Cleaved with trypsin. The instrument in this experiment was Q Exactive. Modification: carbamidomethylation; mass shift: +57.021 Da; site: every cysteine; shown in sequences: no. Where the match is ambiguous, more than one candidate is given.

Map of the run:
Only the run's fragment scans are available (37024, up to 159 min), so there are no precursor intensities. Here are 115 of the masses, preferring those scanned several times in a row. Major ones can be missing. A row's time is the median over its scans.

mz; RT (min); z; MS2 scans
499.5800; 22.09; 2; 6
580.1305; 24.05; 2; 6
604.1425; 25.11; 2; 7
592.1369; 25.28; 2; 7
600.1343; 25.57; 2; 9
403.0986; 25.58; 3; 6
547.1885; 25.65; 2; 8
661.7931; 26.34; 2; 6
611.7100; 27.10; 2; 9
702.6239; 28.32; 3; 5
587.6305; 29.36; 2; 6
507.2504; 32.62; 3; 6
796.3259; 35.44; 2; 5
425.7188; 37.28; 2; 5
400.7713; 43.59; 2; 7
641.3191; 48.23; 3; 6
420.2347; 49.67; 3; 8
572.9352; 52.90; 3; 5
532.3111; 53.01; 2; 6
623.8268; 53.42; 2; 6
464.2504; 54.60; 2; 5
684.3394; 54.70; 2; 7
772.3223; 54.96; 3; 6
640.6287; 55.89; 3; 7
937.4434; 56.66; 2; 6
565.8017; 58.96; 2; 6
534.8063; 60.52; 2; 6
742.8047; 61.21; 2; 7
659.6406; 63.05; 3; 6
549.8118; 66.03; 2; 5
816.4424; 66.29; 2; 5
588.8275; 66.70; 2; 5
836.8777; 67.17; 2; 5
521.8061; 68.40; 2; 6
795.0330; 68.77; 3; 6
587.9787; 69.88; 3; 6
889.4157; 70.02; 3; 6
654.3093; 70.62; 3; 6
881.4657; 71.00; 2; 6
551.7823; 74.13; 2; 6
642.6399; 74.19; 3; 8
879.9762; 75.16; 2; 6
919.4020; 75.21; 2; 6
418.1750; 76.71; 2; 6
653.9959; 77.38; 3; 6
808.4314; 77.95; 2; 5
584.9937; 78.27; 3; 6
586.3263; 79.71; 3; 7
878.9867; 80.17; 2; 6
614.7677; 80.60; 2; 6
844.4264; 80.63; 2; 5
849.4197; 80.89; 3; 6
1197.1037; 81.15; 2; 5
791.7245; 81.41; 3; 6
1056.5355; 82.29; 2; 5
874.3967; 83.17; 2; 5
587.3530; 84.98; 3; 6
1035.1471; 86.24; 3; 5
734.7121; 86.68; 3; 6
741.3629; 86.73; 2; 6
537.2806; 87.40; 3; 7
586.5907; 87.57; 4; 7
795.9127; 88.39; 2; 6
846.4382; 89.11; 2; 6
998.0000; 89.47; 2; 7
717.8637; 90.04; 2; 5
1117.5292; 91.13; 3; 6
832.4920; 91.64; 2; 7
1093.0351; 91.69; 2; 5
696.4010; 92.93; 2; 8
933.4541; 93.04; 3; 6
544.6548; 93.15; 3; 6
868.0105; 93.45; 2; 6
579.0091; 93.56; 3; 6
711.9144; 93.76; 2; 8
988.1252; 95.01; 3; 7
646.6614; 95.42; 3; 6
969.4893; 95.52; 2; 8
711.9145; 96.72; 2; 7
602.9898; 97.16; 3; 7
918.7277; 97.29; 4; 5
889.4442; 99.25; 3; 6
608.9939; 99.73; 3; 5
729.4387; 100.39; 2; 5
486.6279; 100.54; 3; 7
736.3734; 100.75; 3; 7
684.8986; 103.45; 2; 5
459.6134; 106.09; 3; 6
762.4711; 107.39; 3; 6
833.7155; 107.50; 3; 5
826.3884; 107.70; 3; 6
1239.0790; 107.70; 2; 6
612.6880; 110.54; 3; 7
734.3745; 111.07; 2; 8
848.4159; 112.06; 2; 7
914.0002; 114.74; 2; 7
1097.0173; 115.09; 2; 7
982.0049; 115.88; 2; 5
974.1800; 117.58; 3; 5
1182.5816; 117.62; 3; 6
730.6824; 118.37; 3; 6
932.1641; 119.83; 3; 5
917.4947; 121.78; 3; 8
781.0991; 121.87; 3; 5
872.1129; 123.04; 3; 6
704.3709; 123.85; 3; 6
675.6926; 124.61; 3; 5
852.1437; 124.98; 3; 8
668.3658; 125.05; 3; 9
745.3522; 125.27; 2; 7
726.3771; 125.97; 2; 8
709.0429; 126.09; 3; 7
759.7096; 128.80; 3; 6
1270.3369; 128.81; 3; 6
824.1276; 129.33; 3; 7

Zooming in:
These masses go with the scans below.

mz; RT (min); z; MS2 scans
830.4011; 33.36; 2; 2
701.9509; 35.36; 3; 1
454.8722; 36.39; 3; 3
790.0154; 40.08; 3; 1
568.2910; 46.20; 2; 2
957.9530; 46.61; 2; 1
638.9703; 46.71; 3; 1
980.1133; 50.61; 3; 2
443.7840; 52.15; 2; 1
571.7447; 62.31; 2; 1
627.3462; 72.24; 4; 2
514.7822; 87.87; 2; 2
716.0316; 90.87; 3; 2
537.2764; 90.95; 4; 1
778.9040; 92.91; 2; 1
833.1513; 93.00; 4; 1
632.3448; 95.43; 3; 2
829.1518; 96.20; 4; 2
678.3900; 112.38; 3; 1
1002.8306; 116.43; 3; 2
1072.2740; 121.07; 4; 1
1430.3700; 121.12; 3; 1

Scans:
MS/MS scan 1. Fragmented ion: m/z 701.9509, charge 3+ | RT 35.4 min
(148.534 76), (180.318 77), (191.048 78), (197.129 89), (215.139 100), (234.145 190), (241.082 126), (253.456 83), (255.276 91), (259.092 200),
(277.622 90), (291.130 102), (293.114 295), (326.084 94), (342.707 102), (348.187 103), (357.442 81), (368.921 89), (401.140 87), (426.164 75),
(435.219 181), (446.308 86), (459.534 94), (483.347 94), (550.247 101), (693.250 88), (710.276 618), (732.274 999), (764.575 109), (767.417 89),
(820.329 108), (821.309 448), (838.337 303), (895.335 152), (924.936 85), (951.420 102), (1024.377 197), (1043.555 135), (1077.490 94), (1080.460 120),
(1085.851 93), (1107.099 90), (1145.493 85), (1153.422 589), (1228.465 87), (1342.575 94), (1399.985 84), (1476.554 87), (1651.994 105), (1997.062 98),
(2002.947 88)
Sequence: CRDNGEYEEIQCDSNSK (prob. 99%)
Peak assignments: [(732.274, "b6"), (710.276, "y6"), (1153.422, "b9"), (821.309, "y7-NH3"), (838.337, "y7"), (293.114, "b5-H2O++"), (259.092, "EE internal"), (1024.377, "b8"), (234.145, "y2"), (435.219, "y4"), (895.335, "b7"), (241.082, "EE-H2O internal"), (1080.460, "y9"), (820.329, "y7-H2O"), (348.187, "y3"), (951.420, "y8"), (550.247, "y5"), (693.250, "y6-NH3")]

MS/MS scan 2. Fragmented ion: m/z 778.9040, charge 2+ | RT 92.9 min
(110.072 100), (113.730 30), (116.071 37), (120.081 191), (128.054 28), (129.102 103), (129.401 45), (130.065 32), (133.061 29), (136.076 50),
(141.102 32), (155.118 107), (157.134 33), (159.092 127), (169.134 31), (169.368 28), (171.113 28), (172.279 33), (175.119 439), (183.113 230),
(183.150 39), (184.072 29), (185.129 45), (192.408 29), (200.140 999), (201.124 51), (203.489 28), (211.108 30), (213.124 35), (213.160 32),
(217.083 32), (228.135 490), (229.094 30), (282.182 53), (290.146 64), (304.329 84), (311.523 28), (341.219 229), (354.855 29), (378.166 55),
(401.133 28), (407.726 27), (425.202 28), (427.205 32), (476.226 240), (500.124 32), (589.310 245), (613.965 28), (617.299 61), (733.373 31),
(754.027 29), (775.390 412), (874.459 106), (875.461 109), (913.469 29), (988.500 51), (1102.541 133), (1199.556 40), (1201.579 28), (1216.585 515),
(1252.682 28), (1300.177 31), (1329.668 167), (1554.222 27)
Sequence: NLLNNNVWLWDR (prob. 99%)
Peak assignments: [(200.140, "a2"), (1216.585, "y9"), (228.135, "b2"), (175.119, "y1"), (775.390, "y5"), (589.310, "y4"), (476.226, "y3"), (341.219, "b3"), (1329.668, "y10"), (1102.541, "y8"), (159.092, "imm(W)"), (875.461, "y6 iso1"), (874.459, "y6"), (290.146, "y2"), (988.500, "y7"), (1199.556, "y9-NH3"), (229.094, "NN internal"), (211.108, "b2-NH3")]

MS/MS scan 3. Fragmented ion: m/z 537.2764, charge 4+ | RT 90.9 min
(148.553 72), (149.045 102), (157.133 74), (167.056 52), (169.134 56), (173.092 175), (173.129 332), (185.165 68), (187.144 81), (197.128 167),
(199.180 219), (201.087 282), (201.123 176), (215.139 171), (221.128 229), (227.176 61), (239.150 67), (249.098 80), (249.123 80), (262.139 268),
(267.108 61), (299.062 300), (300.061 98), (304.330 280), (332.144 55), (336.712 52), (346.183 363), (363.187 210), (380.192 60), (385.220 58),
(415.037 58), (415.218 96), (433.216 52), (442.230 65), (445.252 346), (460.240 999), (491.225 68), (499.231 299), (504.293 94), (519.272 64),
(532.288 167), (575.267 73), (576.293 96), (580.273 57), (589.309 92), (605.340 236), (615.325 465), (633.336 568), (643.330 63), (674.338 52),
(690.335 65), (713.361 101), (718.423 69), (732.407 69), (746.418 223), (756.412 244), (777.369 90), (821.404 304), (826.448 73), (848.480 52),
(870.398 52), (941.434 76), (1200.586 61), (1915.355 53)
Sequence: VREFTLAEIEHFVDPTDK (prob. 99%)
Peak assignments: [(460.240, "y4"), (633.336, "b5"), (615.325, "b5-H2O"), (821.404, "y7"), (499.231, "HFVD internal"), (262.139, "y2"), (605.340, "a5"), (746.418, "b6"), (363.187, "y3"), (173.092, "y3-H2O++"), (532.288, "b4"), (415.218, "TLAE internal"), (504.293, "a4"), (941.434, "y8-NH3"), (575.267, "y5"), (718.423, "a6"), (239.150, "b2-NH3"), (442.230, "y4-H2O"), (1200.586, "y10"), (380.192, "IEH internal"), (385.220, "b3"), (674.338, "y6")]

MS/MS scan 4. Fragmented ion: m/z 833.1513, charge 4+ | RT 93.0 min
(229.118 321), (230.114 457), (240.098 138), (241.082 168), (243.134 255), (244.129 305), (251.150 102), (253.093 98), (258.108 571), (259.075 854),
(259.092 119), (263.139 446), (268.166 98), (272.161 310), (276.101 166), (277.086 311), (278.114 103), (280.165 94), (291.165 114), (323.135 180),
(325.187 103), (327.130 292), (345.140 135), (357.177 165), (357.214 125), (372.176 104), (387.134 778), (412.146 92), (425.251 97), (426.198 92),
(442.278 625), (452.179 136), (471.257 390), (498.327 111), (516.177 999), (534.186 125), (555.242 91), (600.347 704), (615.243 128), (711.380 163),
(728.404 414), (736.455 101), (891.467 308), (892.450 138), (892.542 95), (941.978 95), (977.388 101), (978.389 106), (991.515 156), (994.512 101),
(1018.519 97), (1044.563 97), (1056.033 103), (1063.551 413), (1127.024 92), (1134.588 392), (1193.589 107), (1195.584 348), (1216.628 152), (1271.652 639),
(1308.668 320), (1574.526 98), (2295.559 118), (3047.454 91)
Sequence: EM[Oxidation]QEVDTQLEEVVFDHLHATAYQGTPLGR (prob. 99%)
Peak assignments: [(516.177, "b4-H2O"), (259.075, "b2-H2O"), (387.134, "b3-H2O"), (600.347, "y6"), (1271.652, "y12"), (442.278, "y4"), (258.108, "QE internal"), (230.114, "TQ internal"), (728.404, "y7"), (1063.551, "y10"), (1134.588, "y11"), (229.118, "EV internal"), (277.086, "b2"), (891.467, "y8"), (244.129, "ATA internal"), (327.130, "DTQ-H2O internal"), (243.134, "LE internal"), (241.082, "EE-H2O internal"), (276.101, "M[Oxidation]Q internal"), (357.177, "QEV internal"), (711.380, "y7-NH3"), (991.515, "y18++"), (240.098, "QE-H2O internal"), (892.450, "y16++"), (345.140, "DTQ internal"), (615.243, "b5-H2O"), (534.186, "b4"), (259.092, "EE internal"), (978.389, "b8 iso1"), (372.176, "LEE internal"), (1056.033, "y19++"), (251.150, "HL internal"), (977.388, "b8"), (268.166, "PLG internal"), (253.093, "DH internal"), (425.251, "y4-NH3"), (941.978, "y17++")]

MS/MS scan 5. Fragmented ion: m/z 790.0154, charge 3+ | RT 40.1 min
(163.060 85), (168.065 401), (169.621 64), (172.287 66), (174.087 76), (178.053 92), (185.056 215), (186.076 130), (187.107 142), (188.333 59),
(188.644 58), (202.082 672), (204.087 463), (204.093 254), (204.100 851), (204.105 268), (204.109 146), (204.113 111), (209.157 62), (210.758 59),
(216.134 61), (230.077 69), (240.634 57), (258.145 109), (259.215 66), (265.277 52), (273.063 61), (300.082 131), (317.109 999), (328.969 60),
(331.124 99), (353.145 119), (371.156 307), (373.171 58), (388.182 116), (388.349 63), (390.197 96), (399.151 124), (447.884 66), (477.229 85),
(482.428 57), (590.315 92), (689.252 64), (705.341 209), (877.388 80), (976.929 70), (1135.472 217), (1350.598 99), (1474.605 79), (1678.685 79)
Sequence: SNDVEGETSVSKEEGDDISNEK (prob. 90%)
Peak assignments: [(317.109, "b3"), (202.082, "b2"), (1135.472, "y10"), (185.056, "b2-NH3"), (705.341, "y6"), (187.107, "SV internal"), (300.082, "b3-NH3"), (399.151, "b4-NH3"), (258.145, "y2-H2O"), (331.124, "SNE internal"), (1350.598, "y12"), (390.197, "y3"), (590.315, "y5"), (477.229, "y4"), (877.388, "y8"), (1474.605, "b14-NH3"), (174.087, "a2"), (976.929, "y18++"), (230.077, "ND internal"), (216.134, "SK internal"), (373.171, "y3-NH3")]

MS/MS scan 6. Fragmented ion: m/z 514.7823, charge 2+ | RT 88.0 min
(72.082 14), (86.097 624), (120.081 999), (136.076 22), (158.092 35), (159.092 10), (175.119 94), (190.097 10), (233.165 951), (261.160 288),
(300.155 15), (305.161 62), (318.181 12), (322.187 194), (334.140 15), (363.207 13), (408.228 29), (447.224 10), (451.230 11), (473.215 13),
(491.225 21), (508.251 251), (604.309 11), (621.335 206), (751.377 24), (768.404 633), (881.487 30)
Sequence: FLFPYSVR (prob. 75%)
Peak assignments: [(120.081, "imm(F)"), (233.165, "a2"), (768.404, "y6"), (86.097, "imm(L/I)"), (261.160, "b2"), (621.335, "y5"), (175.119, "y1"), (158.092, "y1-NH3"), (881.487, "y7"), (408.228, "b3"), (751.377, "y6-NH3"), (136.076, "imm(Y)"), (72.082, "imm(V)"), (604.309, "y5-NH3"), (447.224, "PYSV internal")]

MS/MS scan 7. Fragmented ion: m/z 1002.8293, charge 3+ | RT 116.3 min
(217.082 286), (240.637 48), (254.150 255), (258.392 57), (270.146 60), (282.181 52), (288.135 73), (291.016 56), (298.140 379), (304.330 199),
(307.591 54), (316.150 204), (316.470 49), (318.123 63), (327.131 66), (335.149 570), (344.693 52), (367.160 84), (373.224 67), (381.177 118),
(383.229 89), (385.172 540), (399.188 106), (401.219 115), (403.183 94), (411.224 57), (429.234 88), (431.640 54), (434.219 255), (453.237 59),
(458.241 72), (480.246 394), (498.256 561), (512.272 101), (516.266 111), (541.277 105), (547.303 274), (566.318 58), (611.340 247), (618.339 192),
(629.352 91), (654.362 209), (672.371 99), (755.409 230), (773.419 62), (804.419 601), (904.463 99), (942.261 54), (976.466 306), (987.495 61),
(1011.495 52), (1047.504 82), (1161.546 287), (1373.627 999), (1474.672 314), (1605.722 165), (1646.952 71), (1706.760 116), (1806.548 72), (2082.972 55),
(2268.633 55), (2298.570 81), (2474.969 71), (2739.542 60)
Sequence: DTVSLLPGVFGTLTMTPDNAGDWALVCR (prob. 99%)
Peak assignments: [(1373.627, "y12"), (804.419, "y6"), (335.149, "y2"), (498.256, "b5-H2O"), (385.172, "b4-H2O"), (298.140, "b3-H2O"), (1474.672, "y13"), (976.466, "y8"), (1161.546, "y10"), (217.082, "b2"), (547.303, "y4"), (434.219, "y3"), (254.150, "PGV internal"), (611.340, "b6-H2O"), (316.150, "b3"), (618.339, "y5"), (1605.722, "y14"), (1706.760, "y15"), (401.219, "PGVF internal"), (516.266, "b5"), (403.183, "b4"), (629.352, "b6"), (1047.504, "y9"), (458.241, "PGVFG internal"), (327.131, "PDN internal"), (318.123, "y2-NH3")]

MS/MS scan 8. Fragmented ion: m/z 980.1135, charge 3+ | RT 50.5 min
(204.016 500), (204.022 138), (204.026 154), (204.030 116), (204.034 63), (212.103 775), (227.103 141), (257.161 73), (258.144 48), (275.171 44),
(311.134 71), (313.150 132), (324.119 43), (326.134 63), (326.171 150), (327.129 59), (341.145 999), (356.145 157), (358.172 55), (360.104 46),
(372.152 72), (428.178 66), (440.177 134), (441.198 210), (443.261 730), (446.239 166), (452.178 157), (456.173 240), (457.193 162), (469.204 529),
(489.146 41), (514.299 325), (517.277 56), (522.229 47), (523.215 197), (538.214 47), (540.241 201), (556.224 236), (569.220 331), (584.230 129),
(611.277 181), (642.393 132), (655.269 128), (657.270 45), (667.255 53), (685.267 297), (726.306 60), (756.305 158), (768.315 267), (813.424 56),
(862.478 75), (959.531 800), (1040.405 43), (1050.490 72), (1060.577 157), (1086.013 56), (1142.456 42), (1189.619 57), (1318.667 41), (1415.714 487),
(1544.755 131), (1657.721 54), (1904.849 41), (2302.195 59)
Sequence: [Acetyl]-ADPNEQAAPVEDDEPEETPGYKAPAQK (prob. 99%)
Peak assignments: [(341.145, "PNE internal"), (959.531, "y9"), (443.261, "y4"), (469.204, "PNEQ internal"), (1415.714, "y13"), (569.220, "b5"), (514.299, "y5"), (685.267, "PVEDDE internal"), (768.315, "b7"), (456.173, "DPNE internal"), (556.224, "PVEDD internal"), (441.198, "PVED internal"), (540.241, "PNEQA internal"), (611.277, "PNEQAA internal"), (446.239, "PGYK internal"), (457.193, "PEET internal"), (356.145, "EPE internal"), (1060.577, "y10"), (326.171, "PVE internal"), (440.177, "b4"), (642.393, "y6"), (1544.755, "y14"), (862.478, "y8"), (257.161, "y2-H2O"), (372.152, "NEQ internal"), (1050.490, "y19++"), (326.134, "b3"), (327.129, "DPN internal"), (1189.619, "y11"), (517.277, "PGYKA internal"), (1086.013, "y20++"), (258.144, "y2-NH3"), (360.104, "EDD internal"), (275.171, "y2"), (489.146, "EDDE internal"), (1318.667, "y12")]

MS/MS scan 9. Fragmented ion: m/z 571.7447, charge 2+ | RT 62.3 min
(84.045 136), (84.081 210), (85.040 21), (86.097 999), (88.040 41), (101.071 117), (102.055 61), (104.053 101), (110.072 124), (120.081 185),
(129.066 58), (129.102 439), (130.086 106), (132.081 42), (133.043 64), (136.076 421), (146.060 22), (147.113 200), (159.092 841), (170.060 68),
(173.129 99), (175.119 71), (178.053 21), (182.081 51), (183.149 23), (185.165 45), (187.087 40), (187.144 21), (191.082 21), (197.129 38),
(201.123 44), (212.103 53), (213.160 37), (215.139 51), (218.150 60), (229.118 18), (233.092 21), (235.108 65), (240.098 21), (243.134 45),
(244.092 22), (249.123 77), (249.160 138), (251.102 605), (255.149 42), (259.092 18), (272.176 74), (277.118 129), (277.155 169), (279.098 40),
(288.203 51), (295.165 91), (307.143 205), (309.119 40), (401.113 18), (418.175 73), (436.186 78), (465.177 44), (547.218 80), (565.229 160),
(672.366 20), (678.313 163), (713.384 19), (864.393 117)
Sequence: DYWLEECK (prob. 99%)
Peak assignments: [(86.097, "imm(L/I)"), (159.092, "imm(W)"), (251.102, "a2"), (129.102, "y1-H2O"), (136.076, "imm(Y)"), (84.081, "imm(K-NH3)"), (307.143, "y2"), (147.113, "y1"), (678.313, "y5"), (565.229, "y4"), (84.045, "imm(E-H2O)"), (864.393, "y6"), (130.086, "y1-NH3"), (547.218, "y4-H2O"), (436.186, "y3"), (418.175, "y3-H2O"), (133.043, "imm(C(cam))"), (102.055, "imm(E)"), (215.139, "LE-CO internal"), (243.134, "LE internal"), (465.177, "b3"), (88.040, "a1"), (279.098, "b2"), (259.092, "EE internal")]

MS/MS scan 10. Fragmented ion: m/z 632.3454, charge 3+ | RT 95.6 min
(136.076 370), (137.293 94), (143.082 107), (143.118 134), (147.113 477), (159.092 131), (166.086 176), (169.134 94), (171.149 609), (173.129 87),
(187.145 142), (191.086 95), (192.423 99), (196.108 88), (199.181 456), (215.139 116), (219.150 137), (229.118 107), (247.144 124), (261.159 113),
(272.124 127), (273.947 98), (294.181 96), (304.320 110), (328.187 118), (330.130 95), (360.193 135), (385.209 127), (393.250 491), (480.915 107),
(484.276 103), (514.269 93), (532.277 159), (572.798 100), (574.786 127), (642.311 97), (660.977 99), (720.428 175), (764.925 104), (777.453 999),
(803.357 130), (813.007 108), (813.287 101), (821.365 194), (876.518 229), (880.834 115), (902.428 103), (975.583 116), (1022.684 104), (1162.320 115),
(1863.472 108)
Sequence: YTINAEEVVVGDVIFVK (prob. 90%)
Peak assignments: [(777.453, "y7"), (393.250, "y3"), (147.113, "y1"), (136.076, "imm(Y)"), (876.518, "y8"), (821.365, "b7"), (720.428, "y6"), (360.193, "b3-H2O"), (803.357, "b7-H2O"), (385.209, "GDVI internal"), (272.124, "VGD internal"), (328.187, "EVV internal"), (975.583, "y9"), (902.428, "b8-H2O"), (330.130, "AEE internal")]

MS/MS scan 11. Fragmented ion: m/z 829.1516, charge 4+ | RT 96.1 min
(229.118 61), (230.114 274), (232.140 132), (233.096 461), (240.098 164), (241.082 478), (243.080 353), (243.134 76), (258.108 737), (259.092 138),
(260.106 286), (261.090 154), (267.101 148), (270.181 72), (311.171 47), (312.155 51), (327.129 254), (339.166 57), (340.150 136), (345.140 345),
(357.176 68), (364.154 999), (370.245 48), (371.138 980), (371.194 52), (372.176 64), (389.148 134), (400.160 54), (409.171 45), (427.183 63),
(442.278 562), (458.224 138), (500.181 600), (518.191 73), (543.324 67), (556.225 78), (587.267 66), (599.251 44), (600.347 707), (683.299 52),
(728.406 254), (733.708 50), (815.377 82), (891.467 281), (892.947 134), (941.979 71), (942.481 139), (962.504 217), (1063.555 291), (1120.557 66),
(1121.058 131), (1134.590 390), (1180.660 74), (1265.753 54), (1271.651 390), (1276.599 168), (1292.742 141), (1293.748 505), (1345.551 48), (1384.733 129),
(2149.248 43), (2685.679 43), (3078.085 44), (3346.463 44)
Against scan 4, this peptide measures about 16.00 Da lighter. Recurring here: scan 4's y4, y6, y7, y8, y10, y11, y12 and y17++. Shifted by that mass: that scan's b2 to 261.090, b4 to 518.191.
Sequence: EMQEVDTQLEEVVFDHLHATAYQGTPLGR (prob. 99%)
Peak assignments: [(371.138, "b3-H2O"), (258.108, "QE internal"), (600.347, "y6"), (500.181, "b4-H2O"), (442.278, "y4"), (241.082, "EE-H2O internal"), (233.096, "a2"), (1134.590, "y11"), (1271.651, "y12"), (243.080, "b2-H2O"), (345.140, "DTQ internal"), (1063.555, "y10"), (260.106, "MQ internal"), (891.467, "y8"), (230.114, "TQ internal"), (327.129, "DTQ-H2O internal"), (728.406, "y7"), (962.504, "y9"), (240.098, "QE-H2O internal"), (261.090, "b2"), (942.481, "y17++ iso1"), (458.224, "DTQL internal"), (259.092, "EE internal"), (389.148, "b3"), (232.140, "y2"), (1121.058, "y20++ iso1"), (1384.733, "y13"), (243.134, "LE internal"), (518.191, "b4"), (941.979, "y17++"), (357.176, "QEV internal"), (543.324, "y5"), (1120.557, "y20++"), (372.176, "LEE internal"), (229.118, "EV internal"), (339.166, "QEV-H2O internal"), (400.160, "FDH internal"), (371.194, "QLE internal"), (599.251, "b5-H2O")]

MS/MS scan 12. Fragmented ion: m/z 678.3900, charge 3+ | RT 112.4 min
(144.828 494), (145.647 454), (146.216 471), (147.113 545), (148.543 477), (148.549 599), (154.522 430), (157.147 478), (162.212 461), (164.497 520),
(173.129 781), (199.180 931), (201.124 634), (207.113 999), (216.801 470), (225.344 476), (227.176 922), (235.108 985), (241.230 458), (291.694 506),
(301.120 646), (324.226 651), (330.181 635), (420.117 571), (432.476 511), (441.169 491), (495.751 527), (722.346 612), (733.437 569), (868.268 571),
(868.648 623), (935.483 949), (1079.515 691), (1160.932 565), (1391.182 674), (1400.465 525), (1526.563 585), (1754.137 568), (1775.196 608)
Sequence: no peptide assigned

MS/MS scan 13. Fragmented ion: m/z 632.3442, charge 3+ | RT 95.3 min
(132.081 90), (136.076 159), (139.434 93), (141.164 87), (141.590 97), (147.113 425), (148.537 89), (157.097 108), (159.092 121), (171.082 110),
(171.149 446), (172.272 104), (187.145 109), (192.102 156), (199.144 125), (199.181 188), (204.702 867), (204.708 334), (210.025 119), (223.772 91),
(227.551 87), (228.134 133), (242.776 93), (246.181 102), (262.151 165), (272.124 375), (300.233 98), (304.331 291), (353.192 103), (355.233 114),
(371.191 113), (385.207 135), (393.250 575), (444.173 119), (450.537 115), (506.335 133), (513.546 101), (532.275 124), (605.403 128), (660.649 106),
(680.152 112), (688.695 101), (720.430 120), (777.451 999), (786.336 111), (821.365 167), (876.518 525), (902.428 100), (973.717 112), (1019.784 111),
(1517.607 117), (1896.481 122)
The same precursor as scan 10 and at about the same time. The peaks in common include scan 10's b7, y1, y3, y6, y7 and y8.
Sequence: YTINAEEVVVGDVIFVK (prob. 99%)
Peak assignments: [(777.451, "y7"), (393.250, "y3"), (876.518, "y8"), (147.113, "y1"), (272.124, "VGD internal"), (821.365, "b7"), (136.076, "imm(Y)"), (385.207, "GDVI internal"), (506.335, "y4"), (605.403, "y5"), (720.430, "y6"), (444.173, "NAEE internal"), (355.233, "VVVG internal"), (371.191, "VVGD internal"), (246.181, "y2"), (902.428, "b8-H2O")]

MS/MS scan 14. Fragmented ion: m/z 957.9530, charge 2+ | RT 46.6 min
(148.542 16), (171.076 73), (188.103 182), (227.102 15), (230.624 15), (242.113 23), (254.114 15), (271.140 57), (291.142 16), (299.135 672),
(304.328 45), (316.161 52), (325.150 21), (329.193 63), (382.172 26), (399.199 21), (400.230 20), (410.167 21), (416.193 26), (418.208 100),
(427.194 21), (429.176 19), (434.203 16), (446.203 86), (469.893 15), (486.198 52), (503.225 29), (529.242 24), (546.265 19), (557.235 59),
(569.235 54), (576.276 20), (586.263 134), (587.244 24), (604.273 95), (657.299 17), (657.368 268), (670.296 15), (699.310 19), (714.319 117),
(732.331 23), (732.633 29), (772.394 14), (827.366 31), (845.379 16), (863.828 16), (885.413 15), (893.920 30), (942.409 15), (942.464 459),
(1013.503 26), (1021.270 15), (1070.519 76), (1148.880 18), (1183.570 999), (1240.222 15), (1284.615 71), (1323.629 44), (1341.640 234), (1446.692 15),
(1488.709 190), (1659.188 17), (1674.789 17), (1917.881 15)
Sequence: GAP[Oxidation]GQFGTP[Oxidation]GAP[Oxidation]GDSGLAGPR (prob. 75%)
Peak assignments: [(1183.570, "y13"), (299.135, "b4"), (942.464, "y10"), (657.368, "y7"), (1341.640, "y15"), (1488.709, "y16"), (714.319, "b8-H2O"), (604.273, "P[Oxidation]GQFGT internal"), (446.203, "P[Oxidation]GQF internal"), (1070.519, "y12"), (171.076, "P[Oxidation]G internal"), (1284.615, "y14"), (329.193, "y3"), (557.235, "b6-NH3"), (271.140, "a4"), (1323.629, "y15-H2O"), (827.366, "b9-H2O"), (893.920, "y19++"), (503.225, "P[Oxidation]GQFG internal"), (1013.503, "y11"), (732.331, "b8"), (242.113, "b3"), (427.194, "b5"), (399.199, "a5"), (410.167, "b5-NH3"), (400.230, "y4"), (845.379, "b9"), (434.203, "QFGT internal"), (885.413, "y19-NH3++"), (772.394, "y8")]

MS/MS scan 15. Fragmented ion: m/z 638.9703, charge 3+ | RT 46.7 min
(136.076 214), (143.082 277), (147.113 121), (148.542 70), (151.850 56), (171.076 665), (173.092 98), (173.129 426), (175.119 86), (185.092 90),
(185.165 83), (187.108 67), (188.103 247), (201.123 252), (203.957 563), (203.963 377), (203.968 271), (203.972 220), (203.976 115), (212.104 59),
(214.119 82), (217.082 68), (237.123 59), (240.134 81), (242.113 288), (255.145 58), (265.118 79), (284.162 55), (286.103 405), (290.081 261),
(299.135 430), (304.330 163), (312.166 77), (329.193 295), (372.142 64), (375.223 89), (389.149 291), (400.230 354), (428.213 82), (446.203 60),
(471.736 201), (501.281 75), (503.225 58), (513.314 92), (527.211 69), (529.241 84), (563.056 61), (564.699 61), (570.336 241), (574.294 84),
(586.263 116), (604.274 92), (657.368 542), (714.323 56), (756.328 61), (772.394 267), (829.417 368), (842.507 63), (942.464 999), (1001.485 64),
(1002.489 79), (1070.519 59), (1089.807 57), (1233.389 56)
Sequence: GAP[Oxidation]GQFGTP[Oxidation]GAP[Oxidation]GDSGLAGPR (prob. 70%)
Peak assignments: [(942.464, "y10"), (657.368, "y7"), (299.135, "b4"), (286.103, "P[Oxidation]GD internal"), (829.417, "y9"), (400.230, "y4"), (329.193, "y3"), (242.113, "b3"), (772.394, "y8"), (570.336, "y6"), (471.736, "y10++"), (513.314, "y5"), (604.274, "P[Oxidation]GQFGT internal"), (175.119, "y1"), (214.119, "a3"), (312.166, "y3-NH3"), (527.211, "P[Oxidation]GAP[Oxidation]GD internal"), (446.203, "P[Oxidation]GQF internal"), (1070.519, "y12"), (503.225, "P[Oxidation]GQFG internal"), (255.145, "y2-NH3"), (714.323, "b8-H2O")]

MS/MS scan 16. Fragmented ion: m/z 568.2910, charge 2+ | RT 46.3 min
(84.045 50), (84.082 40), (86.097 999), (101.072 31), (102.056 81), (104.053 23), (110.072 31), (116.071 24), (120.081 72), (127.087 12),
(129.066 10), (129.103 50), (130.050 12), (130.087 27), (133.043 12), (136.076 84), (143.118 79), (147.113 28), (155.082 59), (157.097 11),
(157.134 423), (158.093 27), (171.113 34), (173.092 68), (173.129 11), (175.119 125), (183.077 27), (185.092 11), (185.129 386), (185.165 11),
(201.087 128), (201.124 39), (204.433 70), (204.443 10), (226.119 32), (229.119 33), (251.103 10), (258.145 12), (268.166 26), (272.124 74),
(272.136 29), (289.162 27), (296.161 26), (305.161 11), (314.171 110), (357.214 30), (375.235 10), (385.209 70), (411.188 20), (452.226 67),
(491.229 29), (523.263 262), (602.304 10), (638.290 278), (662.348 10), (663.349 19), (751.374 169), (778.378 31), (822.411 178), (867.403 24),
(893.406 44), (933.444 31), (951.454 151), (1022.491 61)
Sequence: no reliable match

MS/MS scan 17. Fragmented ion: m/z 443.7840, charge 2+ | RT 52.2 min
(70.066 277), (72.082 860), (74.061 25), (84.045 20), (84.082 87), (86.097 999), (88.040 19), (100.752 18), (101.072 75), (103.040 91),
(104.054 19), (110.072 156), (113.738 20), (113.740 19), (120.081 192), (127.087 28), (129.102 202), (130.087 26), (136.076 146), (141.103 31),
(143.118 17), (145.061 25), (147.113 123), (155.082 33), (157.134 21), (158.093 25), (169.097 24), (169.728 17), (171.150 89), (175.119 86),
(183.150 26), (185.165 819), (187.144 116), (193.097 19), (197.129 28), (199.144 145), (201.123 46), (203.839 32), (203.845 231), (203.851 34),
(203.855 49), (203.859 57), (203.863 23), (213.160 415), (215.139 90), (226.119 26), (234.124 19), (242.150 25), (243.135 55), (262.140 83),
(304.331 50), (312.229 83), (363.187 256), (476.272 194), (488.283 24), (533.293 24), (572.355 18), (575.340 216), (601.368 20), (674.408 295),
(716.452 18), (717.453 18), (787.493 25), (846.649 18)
Sequence: VLVVITDK (prob. 99%)
Peak assignments: [(86.097, "imm(L/I)"), (72.082, "imm(V)"), (185.165, "a2"), (213.160, "b2"), (674.408, "y6"), (363.187, "y3"), (575.340, "y5"), (129.102, "y1-H2O"), (476.272, "y4"), (199.144, "VV internal"), (147.113, "y1"), (187.144, "IT-CO internal"), (215.139, "IT internal"), (171.150, "VV-CO internal"), (84.082, "imm(K-NH3)"), (312.229, "b3"), (262.140, "y2"), (197.129, "IT-H2O internal"), (130.087, "y1-NH3"), (74.061, "imm(T)"), (787.493, "y7"), (88.040, "imm(D)")]

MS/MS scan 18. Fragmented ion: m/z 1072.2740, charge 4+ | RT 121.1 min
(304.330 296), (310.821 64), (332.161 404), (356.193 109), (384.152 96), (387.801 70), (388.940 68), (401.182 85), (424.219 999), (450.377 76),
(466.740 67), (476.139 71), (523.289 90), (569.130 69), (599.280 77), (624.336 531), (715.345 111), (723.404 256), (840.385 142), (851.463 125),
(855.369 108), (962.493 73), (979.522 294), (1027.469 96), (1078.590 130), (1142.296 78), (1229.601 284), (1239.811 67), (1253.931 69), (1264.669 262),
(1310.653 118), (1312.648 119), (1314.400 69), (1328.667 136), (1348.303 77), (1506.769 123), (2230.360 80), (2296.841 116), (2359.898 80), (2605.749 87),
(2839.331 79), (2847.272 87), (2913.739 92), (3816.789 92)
Sequence: LLNDMGAWGSIAVPYASTGMFPNGDTINQWVQQVTVGGYK (prob. 90%)
Peak assignments: [(424.219, "y4"), (624.336, "y6"), (332.161, "PYA internal"), (979.522, "y9"), (1229.601, "b12"), (1264.669, "y11"), (723.404, "y7"), (1328.667, "b13"), (1078.590, "y10"), (851.463, "y8"), (1506.769, "y13"), (1310.653, "b13-H2O"), (715.345, "b7"), (356.193, "INQ internal"), (384.152, "PNGD internal"), (1027.469, "b10-H2O"), (523.289, "y5"), (962.493, "y9-NH3")]

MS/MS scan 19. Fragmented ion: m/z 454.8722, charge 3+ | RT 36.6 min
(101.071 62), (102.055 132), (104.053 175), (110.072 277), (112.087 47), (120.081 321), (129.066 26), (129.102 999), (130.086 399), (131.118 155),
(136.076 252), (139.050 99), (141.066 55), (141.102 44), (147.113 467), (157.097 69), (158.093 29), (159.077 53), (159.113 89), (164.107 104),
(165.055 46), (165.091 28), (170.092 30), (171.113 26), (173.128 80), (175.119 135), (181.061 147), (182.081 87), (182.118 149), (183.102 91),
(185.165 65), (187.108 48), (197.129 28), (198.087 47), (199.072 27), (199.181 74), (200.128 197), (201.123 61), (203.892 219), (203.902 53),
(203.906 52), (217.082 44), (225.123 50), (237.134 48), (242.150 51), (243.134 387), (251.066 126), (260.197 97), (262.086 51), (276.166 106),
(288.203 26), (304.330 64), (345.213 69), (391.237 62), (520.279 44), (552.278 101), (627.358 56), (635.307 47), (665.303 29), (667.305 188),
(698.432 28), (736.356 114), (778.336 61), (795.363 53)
Sequence: NM[Oxidation]EVHTDEMLK (prob. 99%)
Peak assignments: [(129.102, "y1-H2O"), (147.113, "y1"), (130.086, "y1-NH3"), (110.072, "imm(H)"), (104.053, "imm(M)"), (102.055, "imm(E)"), (736.356, "y6"), (260.197, "y2"), (391.237, "y3"), (262.086, "b2"), (198.087, "b2-CH4SO"), (635.307, "y5"), (520.279, "y4")]

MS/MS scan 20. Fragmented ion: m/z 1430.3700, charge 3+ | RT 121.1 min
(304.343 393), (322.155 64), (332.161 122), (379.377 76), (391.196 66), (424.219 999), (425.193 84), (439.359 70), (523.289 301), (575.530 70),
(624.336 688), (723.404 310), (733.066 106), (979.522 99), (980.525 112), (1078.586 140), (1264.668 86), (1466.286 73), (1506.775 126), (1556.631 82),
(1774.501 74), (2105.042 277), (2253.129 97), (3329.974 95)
Sequence: LLNDMGAWGSIAVPYASTGMFPN[Deamidated]GDTINQWVQQVTVGGYK isolated at M+2 (prob. 40%) / LLNDMGAWGSIAVPYASTGMFPNGDTINQWVQQVTVGGYK isolated at M+3 (prob. 15%)
Deamidation and a 13C precursor both add about 1 Da.
Peak assignments, assuming the first: [(424.219, "y4"), (624.336, "y6"), (723.404, "y7"), (523.289, "y5"), (2105.042, "y19"), (1078.586, "y10"), (1506.775, "y13"), (332.161, "PYA internal"), (980.525, "y9 iso1"), (979.522, "y9"), (1264.668, "y11")]

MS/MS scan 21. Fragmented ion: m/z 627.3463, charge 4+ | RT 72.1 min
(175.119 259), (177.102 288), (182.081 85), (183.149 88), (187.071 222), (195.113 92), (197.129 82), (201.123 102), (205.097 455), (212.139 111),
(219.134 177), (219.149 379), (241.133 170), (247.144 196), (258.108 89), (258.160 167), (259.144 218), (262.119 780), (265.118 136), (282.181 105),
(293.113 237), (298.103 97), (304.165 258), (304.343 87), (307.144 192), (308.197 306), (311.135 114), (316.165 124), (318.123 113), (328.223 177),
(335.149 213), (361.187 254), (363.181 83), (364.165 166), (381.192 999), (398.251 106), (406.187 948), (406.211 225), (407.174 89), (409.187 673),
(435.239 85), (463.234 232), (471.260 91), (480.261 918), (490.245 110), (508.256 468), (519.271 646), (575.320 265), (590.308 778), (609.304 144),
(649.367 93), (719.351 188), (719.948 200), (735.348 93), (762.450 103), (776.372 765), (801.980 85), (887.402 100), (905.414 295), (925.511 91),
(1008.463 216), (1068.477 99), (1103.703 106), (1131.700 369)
Sequence: QIRPNKPALLPPLYEGEALACR (prob. 99%)
Peak assignments: [(406.187, "y3"), (590.308, "y5"), (776.372, "y7"), (519.271, "y4"), (1131.700, "b10"), (308.197, "LPP internal"), (905.414, "y8"), (175.119, "y1"), (335.149, "y2"), (719.948, "b13++"), (719.351, "y6"), (318.123, "y2-NH3"), (398.251, "b3"), (1103.703, "a10"), (282.181, "PAL internal"), (887.402, "y8-H2O"), (1068.477, "y9"), (471.260, "PPLY internal"), (258.108, "GEA internal")]

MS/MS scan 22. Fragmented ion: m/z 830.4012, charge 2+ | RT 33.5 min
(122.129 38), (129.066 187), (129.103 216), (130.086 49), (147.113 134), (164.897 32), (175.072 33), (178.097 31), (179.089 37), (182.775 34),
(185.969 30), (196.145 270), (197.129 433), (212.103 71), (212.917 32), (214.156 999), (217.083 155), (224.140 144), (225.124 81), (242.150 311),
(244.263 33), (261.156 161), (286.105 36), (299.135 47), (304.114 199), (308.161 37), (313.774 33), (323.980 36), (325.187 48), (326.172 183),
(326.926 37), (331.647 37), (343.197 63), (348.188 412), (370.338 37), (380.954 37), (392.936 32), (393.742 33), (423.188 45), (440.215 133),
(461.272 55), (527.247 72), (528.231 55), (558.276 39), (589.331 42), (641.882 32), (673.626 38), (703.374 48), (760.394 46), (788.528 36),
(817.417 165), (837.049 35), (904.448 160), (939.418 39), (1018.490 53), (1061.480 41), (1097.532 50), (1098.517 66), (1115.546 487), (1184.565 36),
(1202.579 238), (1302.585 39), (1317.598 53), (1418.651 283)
Sequence: QITDSPNSGGNQLSNK (prob. 99%)
Peak assignments: [(214.156, "a2"), (1115.546, "y11"), (348.188, "y3"), (242.150, "b2"), (1418.651, "y14"), (1202.579, "y12"), (129.103, "y1-H2O"), (304.114, "TDS internal"), (326.172, "b3-NH3"), (817.417, "y8"), (261.156, "y2"), (904.448, "y9"), (217.083, "TD internal"), (224.140, "b2-H2O"), (147.113, "y1"), (440.215, "b4-H2O"), (225.124, "b2-NH3"), (527.247, "b5-H2O"), (212.103, "PN internal"), (1098.517, "y11-NH3"), (343.197, "b3"), (461.272, "y4"), (528.231, "b5-NH3"), (1018.490, "y10"), (1317.598, "y13"), (1097.532, "y11-H2O"), (130.086, "y1-NH3"), (703.374, "y6"), (325.187, "b3-H2O"), (299.135, "SPN internal"), (760.394, "y7"), (589.331, "y5"), (558.276, "y11++"), (939.418, "b10-H2O"), (1184.565, "y12-H2O"), (286.105, "TDS-H2O internal")]

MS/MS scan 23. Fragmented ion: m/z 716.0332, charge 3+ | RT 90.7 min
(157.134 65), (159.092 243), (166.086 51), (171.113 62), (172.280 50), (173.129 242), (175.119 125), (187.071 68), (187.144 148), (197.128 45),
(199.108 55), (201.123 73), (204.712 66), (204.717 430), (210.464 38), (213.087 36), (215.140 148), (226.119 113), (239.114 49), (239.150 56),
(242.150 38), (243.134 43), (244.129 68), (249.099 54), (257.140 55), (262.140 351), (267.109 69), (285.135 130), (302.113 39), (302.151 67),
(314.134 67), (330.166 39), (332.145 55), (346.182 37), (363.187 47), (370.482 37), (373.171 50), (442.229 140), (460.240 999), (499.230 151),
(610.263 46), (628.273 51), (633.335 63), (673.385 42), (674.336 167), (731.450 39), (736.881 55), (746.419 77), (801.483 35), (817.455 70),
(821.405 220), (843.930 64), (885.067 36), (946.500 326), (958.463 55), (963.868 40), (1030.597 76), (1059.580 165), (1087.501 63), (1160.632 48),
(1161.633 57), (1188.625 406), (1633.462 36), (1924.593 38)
Same neutral mass as scan 3, at another charge and at about the same time. Recurring here: scan 3's b5, b6, y2, y3, y4, y6 and y7.
Sequence: VREFTLAEIEHFVDPTDK (prob. 99%)
Peak assignments: [(460.240, "y4"), (1188.625, "b10"), (262.140, "y2"), (946.500, "b8"), (821.405, "y7"), (674.336, "y6"), (1059.580, "b9"), (499.230, "HFVD internal"), (215.140, "TL internal"), (187.144, "TL-CO internal"), (442.229, "y4-H2O"), (285.135, "HF internal"), (746.419, "b6"), (817.455, "b7"), (267.109, "EH internal"), (244.129, "y2-H2O"), (314.134, "DPT internal"), (843.930, "b14++"), (1087.501, "y9"), (633.335, "b5"), (171.113, "PT-CO internal"), (1161.633, "a10 iso1"), (239.150, "b2-NH3"), (736.881, "b12++"), (257.140, "HF-CO internal"), (199.108, "PT internal"), (958.463, "y8"), (249.099, "EH-H2O internal"), (239.114, "EH-CO internal"), (1160.632, "a10"), (363.187, "y3"), (197.128, "TL-H2O internal"), (243.134, "EI internal"), (213.087, "DP internal")]

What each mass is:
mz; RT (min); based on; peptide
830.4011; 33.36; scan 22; QITDSPNSGGNQLSNK
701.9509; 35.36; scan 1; CRDNGEYEEIQCDSNSK
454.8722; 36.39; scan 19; NM[Oxidation]EVHTDEMLK
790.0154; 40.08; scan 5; SNDVEGETSVSKEEGDDISNEK
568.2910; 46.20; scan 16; unlabelled
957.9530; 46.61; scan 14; GAP[Oxidation]GQFGTP[Oxidation]GAP[Oxidation]GDSGLAGPR (uncertain)
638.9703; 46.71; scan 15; GAP[Oxidation]GQFGTP[Oxidation]GAP[Oxidation]GDSGLAGPR (uncertain)
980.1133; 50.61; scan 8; [Acetyl]-ADPNEQAAPVEDDEPEETPGYKAPAQK
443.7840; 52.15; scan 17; VLVVITDK
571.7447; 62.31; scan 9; DYWLEECK
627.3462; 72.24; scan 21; QIRPNKPALLPPLYEGEALACR
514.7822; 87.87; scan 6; FLFPYSVR (uncertain)
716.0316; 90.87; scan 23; VREFTLAEIEHFVDPTDK
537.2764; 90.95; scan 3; VREFTLAEIEHFVDPTDK
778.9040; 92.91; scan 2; NLLNNNVWLWDR
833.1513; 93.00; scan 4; EM[Oxidation]QEVDTQLEEVVFDHLHATAYQGTPLGR
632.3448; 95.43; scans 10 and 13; YTINAEEVVVGDVIFVK
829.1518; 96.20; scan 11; EMQEVDTQLEEVVFDHLHATAYQGTPLGR
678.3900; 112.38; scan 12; unlabelled
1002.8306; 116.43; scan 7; DTVSLLPGVFGTLTMTPDNAGDWALVCR
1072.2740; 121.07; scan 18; LLNDMGAWGSIAVPYASTGMFPNGDTINQWVQQVTVGGYK
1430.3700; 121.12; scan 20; LLNDMGAWGSIAVPYASTGMFPN[Deamidated]GDTINQWVQQVTVGGYK isolated at M+2 (only a guess)